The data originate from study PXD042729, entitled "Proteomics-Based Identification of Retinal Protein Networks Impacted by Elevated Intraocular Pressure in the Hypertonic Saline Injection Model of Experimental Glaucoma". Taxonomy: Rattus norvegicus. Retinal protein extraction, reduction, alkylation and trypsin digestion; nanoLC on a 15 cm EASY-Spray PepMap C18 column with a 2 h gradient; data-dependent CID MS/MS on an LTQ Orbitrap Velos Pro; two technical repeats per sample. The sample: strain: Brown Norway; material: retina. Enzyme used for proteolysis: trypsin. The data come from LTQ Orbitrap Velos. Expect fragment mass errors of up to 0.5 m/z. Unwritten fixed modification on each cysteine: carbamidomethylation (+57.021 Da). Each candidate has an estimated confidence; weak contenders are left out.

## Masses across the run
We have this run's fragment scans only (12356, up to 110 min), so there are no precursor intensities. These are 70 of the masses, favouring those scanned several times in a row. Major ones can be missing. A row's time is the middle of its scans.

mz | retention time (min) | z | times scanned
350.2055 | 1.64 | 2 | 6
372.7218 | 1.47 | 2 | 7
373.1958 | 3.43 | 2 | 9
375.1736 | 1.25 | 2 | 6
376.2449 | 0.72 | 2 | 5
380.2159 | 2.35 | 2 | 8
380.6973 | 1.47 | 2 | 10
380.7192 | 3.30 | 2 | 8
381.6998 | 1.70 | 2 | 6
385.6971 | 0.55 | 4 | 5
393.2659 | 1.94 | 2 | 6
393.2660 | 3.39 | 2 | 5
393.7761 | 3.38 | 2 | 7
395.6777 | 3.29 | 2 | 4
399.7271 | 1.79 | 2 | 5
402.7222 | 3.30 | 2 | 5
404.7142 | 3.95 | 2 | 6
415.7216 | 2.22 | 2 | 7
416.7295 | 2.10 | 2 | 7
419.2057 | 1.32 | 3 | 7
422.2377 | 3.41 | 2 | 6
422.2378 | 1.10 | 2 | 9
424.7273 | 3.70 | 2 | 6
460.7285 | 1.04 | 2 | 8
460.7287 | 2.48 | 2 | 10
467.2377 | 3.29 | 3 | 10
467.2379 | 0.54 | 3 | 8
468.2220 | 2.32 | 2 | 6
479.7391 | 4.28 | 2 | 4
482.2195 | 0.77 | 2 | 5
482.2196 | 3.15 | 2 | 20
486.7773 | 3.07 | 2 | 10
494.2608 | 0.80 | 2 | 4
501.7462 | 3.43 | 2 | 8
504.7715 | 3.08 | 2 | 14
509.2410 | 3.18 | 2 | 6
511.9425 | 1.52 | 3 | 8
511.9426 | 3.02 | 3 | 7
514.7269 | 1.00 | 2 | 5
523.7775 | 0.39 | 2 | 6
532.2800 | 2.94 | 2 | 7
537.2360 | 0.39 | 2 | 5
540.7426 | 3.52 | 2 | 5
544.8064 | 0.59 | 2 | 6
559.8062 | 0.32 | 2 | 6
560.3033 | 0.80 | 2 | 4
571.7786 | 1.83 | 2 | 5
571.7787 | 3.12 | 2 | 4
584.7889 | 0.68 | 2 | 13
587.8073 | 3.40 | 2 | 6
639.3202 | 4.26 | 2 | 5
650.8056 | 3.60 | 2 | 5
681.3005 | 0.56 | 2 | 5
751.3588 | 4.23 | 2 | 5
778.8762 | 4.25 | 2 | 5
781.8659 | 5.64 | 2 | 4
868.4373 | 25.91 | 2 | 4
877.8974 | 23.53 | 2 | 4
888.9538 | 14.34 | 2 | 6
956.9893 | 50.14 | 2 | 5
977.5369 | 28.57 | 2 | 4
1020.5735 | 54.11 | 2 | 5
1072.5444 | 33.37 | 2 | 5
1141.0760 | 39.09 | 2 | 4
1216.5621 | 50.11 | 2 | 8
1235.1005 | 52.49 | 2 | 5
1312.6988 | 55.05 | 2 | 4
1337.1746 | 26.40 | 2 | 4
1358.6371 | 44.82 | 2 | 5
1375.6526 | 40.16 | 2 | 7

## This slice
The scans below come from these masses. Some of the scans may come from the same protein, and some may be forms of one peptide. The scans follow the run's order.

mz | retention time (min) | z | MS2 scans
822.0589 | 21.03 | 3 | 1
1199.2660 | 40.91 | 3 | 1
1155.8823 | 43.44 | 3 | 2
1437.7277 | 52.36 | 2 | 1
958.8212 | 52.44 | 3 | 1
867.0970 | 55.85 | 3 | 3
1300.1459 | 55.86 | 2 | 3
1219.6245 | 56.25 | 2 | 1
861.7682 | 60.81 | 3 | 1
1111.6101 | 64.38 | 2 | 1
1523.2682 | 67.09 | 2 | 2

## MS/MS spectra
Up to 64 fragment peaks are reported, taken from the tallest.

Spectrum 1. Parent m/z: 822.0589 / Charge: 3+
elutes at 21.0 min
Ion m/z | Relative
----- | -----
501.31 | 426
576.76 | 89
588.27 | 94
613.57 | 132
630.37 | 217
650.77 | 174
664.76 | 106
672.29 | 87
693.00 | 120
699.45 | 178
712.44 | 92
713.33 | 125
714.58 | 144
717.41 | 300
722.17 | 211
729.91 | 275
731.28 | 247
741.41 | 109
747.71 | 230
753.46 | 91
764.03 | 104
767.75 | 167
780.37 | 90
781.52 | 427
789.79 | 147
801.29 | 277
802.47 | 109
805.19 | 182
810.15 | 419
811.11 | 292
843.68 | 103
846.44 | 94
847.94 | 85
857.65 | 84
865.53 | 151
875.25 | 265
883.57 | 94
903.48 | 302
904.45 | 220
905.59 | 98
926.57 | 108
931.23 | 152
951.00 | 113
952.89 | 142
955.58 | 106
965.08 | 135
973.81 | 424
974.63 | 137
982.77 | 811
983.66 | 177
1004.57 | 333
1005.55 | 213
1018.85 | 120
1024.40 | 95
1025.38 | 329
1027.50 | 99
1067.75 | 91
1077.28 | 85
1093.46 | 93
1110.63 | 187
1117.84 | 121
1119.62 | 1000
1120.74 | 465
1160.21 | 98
Putative peptide: IISANGCKVDNSSLTGESEPQTR with an M+1 precursor 80%
Fragment ions:
ion	m/z
y4	501.31
y5	630.37
y6	717.41
y7	846.44
y8	903.48
y9	1004.57
b9-NH3	926.57
y8 M+1	904.45
y9 M+1	1005.55

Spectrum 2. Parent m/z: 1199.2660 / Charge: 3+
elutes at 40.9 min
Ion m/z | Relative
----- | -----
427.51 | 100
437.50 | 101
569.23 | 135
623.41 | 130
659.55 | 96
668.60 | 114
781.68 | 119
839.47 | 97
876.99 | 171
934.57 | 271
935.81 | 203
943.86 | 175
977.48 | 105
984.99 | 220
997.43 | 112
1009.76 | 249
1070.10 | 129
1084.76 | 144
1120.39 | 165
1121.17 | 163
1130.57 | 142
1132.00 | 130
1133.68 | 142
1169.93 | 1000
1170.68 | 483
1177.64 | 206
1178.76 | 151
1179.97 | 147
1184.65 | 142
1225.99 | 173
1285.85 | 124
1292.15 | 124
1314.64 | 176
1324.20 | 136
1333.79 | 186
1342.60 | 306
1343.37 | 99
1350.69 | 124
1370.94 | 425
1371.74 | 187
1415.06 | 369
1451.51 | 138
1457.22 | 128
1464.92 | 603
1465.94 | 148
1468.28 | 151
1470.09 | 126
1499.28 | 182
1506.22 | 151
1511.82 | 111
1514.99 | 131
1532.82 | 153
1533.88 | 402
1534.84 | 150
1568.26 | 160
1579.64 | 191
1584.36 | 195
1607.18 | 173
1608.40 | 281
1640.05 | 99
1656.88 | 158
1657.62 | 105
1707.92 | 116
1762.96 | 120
Putative peptide: ALVVGEVTSGGCQPPQTYHVDDTHLYITIPTAR 90%
Fragment ions:
ion	m/z
y8	934.57
y10	1184.65
y11	1285.85
y20(2+)	1169.93
y23(2+)	1342.60
y24(2+)	1370.94
y26(2+)	1464.92
y29(2+)	1607.18
y30(2+)	1656.88
y32(2+)	1762.96
b6	569.23
b12	1130.57
b27(2+)	1470.09

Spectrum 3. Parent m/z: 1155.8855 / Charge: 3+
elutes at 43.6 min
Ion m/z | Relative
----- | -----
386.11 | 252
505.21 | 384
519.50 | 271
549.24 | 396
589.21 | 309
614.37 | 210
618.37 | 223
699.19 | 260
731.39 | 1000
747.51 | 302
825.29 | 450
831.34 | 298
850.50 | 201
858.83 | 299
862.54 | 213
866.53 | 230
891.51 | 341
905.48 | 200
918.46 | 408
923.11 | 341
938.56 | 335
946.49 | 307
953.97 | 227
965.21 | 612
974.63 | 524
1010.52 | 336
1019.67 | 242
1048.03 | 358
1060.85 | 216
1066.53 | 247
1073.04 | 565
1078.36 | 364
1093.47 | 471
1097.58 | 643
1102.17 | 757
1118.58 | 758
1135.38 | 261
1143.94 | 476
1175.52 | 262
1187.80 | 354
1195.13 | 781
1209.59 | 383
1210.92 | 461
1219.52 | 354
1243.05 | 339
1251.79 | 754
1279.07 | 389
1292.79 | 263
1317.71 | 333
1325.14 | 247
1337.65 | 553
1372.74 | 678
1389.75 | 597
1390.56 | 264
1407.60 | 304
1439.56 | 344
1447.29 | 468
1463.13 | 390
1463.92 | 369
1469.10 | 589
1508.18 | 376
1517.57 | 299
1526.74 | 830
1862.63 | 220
Putative peptide: YGSHKDLYILMSHTSGSAAEAFAHTMQDLQR 90%
Fragment ions:
ion	m/z
y7	891.51
y11	1317.71
y13	1517.57
y20(2+)	1073.04
y22(2+)	1195.13
y23(2+)	1251.79
y25(2+)	1389.75
y26(2+)	1447.29
y26(3+)	965.21
b19(2+)	1010.52
b23(2+)	1219.52
b8-H2O	946.49
b22-NH3(2+) or b22-H2O(2+)	1175.52

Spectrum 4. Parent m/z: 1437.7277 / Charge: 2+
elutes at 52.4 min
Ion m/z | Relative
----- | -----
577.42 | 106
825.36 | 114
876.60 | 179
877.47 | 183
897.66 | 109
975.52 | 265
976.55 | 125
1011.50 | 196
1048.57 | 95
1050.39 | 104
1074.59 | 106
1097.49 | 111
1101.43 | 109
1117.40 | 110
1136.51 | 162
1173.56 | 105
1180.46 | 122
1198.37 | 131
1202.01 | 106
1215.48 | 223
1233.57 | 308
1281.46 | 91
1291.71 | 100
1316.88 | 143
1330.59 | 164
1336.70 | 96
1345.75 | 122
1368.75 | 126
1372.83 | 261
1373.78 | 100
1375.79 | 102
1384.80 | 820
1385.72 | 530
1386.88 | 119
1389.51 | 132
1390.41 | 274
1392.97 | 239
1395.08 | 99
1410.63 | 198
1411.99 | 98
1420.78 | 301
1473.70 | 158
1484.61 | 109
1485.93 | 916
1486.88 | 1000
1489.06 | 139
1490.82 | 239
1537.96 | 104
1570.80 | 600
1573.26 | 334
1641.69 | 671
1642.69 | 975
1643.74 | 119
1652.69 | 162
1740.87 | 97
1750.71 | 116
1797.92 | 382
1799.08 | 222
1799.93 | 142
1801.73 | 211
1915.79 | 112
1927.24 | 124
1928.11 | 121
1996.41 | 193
Putative peptide: SVGATDGSSWEGVGVTPNVVVSSELALTR 90%
Fragment ions:
ion	m/z
y8	876.60
y9	975.52
y10	1074.59
y11	1173.56
y13	1384.80
y14	1485.93
y16	1641.69
y17	1740.87
y18	1797.92
y19	1927.24
b13	1233.57
b15	1389.51
b16	1490.82
b13-H2O	1215.48
y9 M+1	976.55
y13 M+1	1385.72
y14 M+1	1486.88
y18 M+1	1799.08
y19 M+1	1928.11

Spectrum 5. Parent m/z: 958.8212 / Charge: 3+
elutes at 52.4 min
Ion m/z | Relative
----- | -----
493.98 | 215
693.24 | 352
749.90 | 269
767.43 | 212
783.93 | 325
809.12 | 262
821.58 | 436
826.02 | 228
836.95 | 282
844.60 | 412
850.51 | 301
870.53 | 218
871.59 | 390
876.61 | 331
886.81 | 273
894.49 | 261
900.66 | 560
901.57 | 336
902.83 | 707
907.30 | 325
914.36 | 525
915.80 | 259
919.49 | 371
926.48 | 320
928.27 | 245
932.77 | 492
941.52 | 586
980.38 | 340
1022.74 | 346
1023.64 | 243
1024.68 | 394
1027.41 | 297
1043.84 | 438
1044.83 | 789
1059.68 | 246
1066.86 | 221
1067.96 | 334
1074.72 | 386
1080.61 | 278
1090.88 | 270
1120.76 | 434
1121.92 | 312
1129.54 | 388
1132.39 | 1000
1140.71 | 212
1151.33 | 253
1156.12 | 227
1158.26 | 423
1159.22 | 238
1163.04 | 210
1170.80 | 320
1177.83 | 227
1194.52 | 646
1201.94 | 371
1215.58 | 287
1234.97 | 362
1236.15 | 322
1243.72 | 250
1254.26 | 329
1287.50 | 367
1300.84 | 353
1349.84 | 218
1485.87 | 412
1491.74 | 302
Same neutral mass as scan 4, at another charge and at about the same time. The peaks in common include that scan's y8, y10 and y14.
Putative peptide: SVGATDGSSWEGVGVTPNVVVSSELALTR 90%
Fragment ions:
ion	m/z
y8	876.61
y10	1074.72
y14	1485.87
y16(2+)	821.58
b22(2+)	1043.84
b26(2+)	1243.72
b13-H2O	1215.58

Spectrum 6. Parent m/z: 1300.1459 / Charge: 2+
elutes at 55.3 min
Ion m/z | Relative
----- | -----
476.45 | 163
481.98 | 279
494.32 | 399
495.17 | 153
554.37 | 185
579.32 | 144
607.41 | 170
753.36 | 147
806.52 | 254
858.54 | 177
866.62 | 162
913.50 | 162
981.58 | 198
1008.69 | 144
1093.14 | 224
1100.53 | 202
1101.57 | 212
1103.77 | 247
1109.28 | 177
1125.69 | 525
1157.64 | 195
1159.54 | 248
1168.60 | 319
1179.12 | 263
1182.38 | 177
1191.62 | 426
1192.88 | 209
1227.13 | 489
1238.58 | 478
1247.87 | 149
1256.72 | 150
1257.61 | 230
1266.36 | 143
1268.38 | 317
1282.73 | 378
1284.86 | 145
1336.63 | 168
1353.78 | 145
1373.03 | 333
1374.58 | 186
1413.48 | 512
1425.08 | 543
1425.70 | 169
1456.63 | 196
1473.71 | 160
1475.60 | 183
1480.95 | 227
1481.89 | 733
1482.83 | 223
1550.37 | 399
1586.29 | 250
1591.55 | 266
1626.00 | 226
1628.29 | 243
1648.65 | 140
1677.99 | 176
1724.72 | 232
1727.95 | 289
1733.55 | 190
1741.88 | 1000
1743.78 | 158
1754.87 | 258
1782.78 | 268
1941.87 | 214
Putative peptide: VTSEGALAEM(ox)LGADLQMLSGDPHLK 90%
Fragment ions:
ion	m/z
y4	494.32
y7	753.36
y8	866.62
y10	1125.69
y11	1238.58
y12	1353.78
y13	1425.08
y14	1481.89
y16	1741.88
y18	1941.87
b9	858.54
b24(2+)	1227.13
y4-H2O	476.45
y12-NH3	1336.63
b11-H2O	1100.53
b12-H2O	1157.64
b15-H2O	1456.63
y4 M+1	495.17
y14 M+1	1482.83

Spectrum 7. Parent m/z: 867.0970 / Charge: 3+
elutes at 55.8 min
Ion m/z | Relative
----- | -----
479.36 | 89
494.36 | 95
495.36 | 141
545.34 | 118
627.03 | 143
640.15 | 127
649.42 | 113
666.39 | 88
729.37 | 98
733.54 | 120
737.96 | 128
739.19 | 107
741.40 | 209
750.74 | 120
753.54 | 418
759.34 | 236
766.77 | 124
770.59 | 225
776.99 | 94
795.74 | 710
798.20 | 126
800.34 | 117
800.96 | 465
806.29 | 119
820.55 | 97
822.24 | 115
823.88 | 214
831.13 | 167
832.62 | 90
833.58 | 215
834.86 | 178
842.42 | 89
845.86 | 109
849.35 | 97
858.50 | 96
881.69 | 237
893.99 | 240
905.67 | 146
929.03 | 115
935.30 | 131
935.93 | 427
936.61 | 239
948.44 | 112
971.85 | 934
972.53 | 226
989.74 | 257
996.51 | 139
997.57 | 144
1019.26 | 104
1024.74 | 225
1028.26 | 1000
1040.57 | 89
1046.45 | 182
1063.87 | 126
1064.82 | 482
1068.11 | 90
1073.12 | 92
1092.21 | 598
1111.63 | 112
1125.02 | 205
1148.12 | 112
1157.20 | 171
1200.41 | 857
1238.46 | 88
The same neutral mass as scan 6, at another charge. The peaks in common include scan 6's b9, y4, y7 and y11.
Putative peptide: VTSEGALAEM(ox)LGADLQMLSGDPHLK 95%
Fragment ions:
ion	m/z
y4	494.36
y6	666.39
y7	753.54
y9	997.57
y11	1238.46
y14(2+)	741.40
y15(2+)	798.20
y17(2+)	935.93
y18(2+)	971.85
y19(2+)	1028.26
y20(2+)	1063.87
y21(2+)	1092.21
y23(2+)	1200.41
b6	545.34
b8	729.37
b9	858.50
b15(2+)	737.96

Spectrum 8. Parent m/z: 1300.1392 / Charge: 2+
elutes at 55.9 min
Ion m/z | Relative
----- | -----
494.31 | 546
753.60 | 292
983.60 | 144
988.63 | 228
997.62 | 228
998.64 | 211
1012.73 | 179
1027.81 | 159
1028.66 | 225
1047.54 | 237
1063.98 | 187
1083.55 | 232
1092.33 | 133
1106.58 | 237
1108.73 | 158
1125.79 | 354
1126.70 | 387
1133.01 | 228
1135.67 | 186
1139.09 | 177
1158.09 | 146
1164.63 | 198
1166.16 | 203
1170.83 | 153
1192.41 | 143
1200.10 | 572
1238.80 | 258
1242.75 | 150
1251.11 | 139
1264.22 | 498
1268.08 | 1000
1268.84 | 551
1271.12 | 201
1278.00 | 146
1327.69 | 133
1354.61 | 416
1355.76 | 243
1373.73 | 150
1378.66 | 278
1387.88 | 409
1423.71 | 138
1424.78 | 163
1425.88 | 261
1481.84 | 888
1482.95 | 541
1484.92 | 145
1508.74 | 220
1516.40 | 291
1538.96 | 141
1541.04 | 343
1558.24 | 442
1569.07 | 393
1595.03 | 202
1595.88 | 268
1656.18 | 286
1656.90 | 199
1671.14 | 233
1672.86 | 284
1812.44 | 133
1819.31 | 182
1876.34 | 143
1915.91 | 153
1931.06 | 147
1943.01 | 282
The same neutral mass as scan 7, at another charge and at about the same time. Recurring here: scan 7's y4, y7, y9, y11, y20(2+), y21(2+) and y23(2+).
Putative peptide: VTSEGALAEM(ox)LGADLQMLSGDPHLK 99%
Fragment ions:
ion	m/z
y4	494.31
y7	753.60
y9	997.62
y10	1125.79
y11	1238.80
y13	1424.78
y14	1481.84
y15	1595.03
y20(2+)	1063.98
y21(2+)	1092.33
y23(2+)	1200.10
b23(2+)	1170.83
y10-NH3	1108.73
b19-H2O	1915.91
y14 M+1	1482.95

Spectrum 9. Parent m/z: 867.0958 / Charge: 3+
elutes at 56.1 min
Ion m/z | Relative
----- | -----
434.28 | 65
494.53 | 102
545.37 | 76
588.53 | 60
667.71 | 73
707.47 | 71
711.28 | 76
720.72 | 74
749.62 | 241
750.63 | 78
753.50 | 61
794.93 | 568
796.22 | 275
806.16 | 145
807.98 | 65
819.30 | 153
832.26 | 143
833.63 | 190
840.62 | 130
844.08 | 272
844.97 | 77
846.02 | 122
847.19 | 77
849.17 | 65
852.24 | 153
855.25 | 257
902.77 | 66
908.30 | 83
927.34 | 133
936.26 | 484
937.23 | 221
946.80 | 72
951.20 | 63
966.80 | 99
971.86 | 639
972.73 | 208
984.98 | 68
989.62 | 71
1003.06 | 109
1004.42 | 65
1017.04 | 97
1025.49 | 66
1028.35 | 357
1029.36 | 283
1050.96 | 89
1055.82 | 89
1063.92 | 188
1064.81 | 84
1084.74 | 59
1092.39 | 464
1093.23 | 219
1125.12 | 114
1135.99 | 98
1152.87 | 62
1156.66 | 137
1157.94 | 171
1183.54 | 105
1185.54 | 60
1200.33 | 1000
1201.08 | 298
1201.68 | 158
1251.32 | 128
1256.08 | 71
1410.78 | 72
The same neutral mass as scan 8, in a different charge state and at about the same time. A modification may sit on another residue here, which would move the fragments between the two sites. The peaks in common include that scan's y7, y20(2+), y21(2+) and y23(2+).
Putative peptide: VTSEGALAEMLGADLQM(ox)LSGDPHLK 98%
Fragment ions:
ion	m/z
y7	753.50
y14(2+)	749.62
y15(2+)	806.16
y17(2+)	936.26
y18(2+)	971.86
y19(2+)	1028.35
y20(2+)	1063.92
y21(2+)	1092.39
y22(2+)	1156.66
y23(2+)	1200.33
b6	545.37
b10	989.62
b8-H2O	711.28

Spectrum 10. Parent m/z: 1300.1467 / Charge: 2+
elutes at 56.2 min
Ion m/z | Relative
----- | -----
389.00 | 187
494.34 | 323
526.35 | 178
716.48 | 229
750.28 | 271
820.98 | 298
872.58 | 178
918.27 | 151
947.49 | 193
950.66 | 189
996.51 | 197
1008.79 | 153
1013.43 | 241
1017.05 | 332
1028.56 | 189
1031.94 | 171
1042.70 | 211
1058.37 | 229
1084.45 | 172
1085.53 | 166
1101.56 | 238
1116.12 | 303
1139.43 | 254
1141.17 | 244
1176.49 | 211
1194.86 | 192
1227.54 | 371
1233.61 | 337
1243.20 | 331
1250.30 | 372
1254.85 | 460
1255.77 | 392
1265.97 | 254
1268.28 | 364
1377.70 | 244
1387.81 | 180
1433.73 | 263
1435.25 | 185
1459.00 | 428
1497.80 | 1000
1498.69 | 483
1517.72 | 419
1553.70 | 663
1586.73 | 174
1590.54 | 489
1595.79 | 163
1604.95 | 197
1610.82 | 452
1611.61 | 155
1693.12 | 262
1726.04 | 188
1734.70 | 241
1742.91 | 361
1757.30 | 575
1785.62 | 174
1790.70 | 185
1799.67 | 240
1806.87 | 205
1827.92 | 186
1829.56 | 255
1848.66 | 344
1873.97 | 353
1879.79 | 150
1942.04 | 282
Putative peptide: VTSEGALAEMLGADLQM(ox)LSGDPHLK 90%
Fragment ions:
ion	m/z
y4	494.34
y9	1013.43
y11	1254.85
y14	1497.80
y15	1610.82
y18	1942.04
b15	1459.00
b16	1586.73
y9-NH3	996.51
b11-H2O	1084.45
y11 M+1	1255.77
y14 M+1	1498.69

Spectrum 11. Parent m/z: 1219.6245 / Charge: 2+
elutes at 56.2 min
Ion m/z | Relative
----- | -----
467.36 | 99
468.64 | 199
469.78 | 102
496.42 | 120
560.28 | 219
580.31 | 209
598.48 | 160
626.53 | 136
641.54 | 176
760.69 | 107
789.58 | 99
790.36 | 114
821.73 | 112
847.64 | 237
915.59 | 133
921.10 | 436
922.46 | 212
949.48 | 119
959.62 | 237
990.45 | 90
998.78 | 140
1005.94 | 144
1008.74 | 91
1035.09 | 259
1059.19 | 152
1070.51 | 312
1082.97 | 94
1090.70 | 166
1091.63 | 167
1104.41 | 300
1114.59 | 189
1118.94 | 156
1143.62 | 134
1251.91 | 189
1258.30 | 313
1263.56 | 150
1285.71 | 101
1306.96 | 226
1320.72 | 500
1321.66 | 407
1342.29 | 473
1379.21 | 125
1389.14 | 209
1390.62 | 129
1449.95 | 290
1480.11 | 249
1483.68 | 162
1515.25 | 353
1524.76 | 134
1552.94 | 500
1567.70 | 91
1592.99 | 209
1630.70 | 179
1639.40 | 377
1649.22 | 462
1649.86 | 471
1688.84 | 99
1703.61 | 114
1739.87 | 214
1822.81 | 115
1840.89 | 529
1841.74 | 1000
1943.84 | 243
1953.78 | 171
Putative peptide: GLSGLGIPLFYGSGCLGGPAGFQGR 90%
Fragment ions:
ion	m/z
y8	789.58
y10	959.62
y13	1263.56
y14	1320.72
y15	1483.68
y16	1630.70
y18	1840.89
y18(2+)	921.10
b7	598.48
b11	1118.94
b16	1592.99
b17	1649.86
b6-H2O	467.36
b7-H2O	580.31
b18-H2O	1688.84
a11	1090.70
y14 M+1	1321.66

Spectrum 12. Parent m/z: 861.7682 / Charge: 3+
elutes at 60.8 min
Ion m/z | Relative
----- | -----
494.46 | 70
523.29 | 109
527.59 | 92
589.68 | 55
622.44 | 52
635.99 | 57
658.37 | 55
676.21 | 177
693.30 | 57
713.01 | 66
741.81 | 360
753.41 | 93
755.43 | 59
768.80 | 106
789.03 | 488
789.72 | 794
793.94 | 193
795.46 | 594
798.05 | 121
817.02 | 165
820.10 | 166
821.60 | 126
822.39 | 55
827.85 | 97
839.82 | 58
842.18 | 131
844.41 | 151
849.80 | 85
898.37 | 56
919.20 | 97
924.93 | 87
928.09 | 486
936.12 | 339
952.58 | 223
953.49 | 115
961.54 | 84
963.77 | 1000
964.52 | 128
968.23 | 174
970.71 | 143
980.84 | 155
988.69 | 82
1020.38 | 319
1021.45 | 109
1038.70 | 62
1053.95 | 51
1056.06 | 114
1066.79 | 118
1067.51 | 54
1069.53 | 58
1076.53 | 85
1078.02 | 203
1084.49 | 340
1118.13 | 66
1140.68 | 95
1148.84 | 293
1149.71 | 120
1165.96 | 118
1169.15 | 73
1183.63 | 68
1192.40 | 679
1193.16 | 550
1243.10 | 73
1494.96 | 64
Compared with scan 8, the neutral mass is about 15.98 Da lighter. Shared peaks include that scan's y4 and y7. Shifted by that mass, divided by the ion's charge: that scan's y23(2+) to 1192.40.
Putative peptide: VTSEGALAEMLGADLQMLSGDPHLK 99%
Fragment ions:
ion	m/z
y4	494.46
y7	753.41
y13(2+)	713.01
y14(2+)	741.81
y15(2+)	798.05
y17(2+)	928.09
y18(2+)	963.77
y19(2+)	1020.38
y22(2+)	1148.84
y23(2+)	1192.40
y23(3+)	795.46
y24(2+)	1243.10
b7	658.37
b16(2+)	793.94
y17-H2O(2+)	919.20
a10	961.54
y21(2+) or b11-H2O	1084.49

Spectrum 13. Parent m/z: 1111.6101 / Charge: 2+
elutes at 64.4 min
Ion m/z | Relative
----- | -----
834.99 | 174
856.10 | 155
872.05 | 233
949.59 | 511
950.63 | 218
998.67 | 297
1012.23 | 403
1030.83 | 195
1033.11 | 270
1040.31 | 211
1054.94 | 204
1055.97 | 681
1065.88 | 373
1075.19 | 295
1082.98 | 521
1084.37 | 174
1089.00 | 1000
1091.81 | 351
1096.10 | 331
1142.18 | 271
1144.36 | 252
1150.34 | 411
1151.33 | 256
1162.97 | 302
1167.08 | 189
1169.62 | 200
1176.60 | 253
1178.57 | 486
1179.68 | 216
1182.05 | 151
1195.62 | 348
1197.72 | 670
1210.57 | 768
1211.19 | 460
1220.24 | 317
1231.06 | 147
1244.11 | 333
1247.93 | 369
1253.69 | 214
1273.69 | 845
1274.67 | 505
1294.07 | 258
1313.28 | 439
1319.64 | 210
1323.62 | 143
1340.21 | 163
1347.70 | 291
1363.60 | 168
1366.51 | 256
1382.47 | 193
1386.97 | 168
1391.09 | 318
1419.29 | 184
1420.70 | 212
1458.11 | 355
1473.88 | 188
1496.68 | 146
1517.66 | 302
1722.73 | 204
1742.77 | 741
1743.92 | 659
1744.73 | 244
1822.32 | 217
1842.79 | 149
Putative peptide: IPGIVPMQIPSPEVFEDLIK 90%
Fragment ions:
ion	m/z
y10	1176.60
y11	1273.69
y12	1386.97
y15	1742.77
y15(2+)	872.05
b9	949.59
b9 M+1	950.63
y11 M+1	1274.67
y15 M+1	1743.92

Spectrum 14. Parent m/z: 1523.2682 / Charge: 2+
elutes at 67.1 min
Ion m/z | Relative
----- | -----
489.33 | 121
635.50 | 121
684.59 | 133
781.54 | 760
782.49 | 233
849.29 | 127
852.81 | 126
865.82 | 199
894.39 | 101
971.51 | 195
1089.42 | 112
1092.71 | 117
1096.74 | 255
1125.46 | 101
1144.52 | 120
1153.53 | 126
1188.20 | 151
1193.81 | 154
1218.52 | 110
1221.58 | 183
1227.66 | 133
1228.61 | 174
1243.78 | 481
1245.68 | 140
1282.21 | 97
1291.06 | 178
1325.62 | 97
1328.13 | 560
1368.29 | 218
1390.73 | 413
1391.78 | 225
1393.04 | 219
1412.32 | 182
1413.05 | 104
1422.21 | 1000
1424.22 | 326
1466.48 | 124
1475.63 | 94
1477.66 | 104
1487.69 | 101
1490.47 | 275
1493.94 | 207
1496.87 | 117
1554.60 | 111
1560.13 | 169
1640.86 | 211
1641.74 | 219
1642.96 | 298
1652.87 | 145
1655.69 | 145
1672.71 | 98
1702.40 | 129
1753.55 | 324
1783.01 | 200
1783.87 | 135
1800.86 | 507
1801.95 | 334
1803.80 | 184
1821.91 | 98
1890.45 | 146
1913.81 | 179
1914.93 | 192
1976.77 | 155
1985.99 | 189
Putative peptide: FNIGGPTSSISALCSYFFDEAPPVLLDK 90%
Fragment ions:
ion	m/z
y6	684.59
y7	781.54
y10	1096.74
y11	1243.78
y12	1390.73
y14	1640.86
y15	1800.86
b5	489.33
b13	1245.68
b16	1655.69
b13-H2O	1227.66
b13-NH3	1228.61
b15-NH3	1475.63
y7 M+1	782.49
y12 M+1	1391.78
y14 M+1	1641.74
y15 M+1	1801.95

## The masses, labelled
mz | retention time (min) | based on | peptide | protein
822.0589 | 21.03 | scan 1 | IISANGCKVDNSSLTGESEPQTR with an M+1 precursor (uncertain) | Atp1a1, if the peptide is right
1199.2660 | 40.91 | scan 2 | ALVVGEVTSGGCQPPQTYHVDDTHLYITIPTAR | Rbp3
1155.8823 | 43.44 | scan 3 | YGSHKDLYILMSHTSGSAAEAFAHTMQDLQR | Rbp3
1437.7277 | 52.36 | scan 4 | SVGATDGSSWEGVGVTPNVVVSSELALTR | Rbp3
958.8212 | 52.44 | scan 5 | SVGATDGSSWEGVGVTPNVVVSSELALTR | Rbp3
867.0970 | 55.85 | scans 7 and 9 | VTSEGALAEMLGADLQM(ox)LSGDPHLK | Rbp3
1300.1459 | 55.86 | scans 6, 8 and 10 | VTSEGALAEM(ox)LGADLQMLSGDPHLK | Rbp3
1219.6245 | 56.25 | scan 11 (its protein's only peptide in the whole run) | GLSGLGIPLFYGSGCLGGPAGFQGR | Samd7 (rests on one peptide)
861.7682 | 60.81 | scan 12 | VTSEGALAEMLGADLQMLSGDPHLK | Rbp3
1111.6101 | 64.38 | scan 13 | IPGIVPMQIPSPEVFEDLIK | Rbp3
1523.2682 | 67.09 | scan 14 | FNIGGPTSSISALCSYFFDEAPPVLLDK | Rbp3

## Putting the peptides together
- Scans 2, 3, 4, 5, 6, 7, 8, 9, 10, 12, 13 and 14: 6 peptides of Retinol-binding protein 3 (Rbp3, G3V8Q4). These scans cover residues 832-862, 973-997, 1009-1028, 1081-1108 and 1162-1223 of its 1234 residues.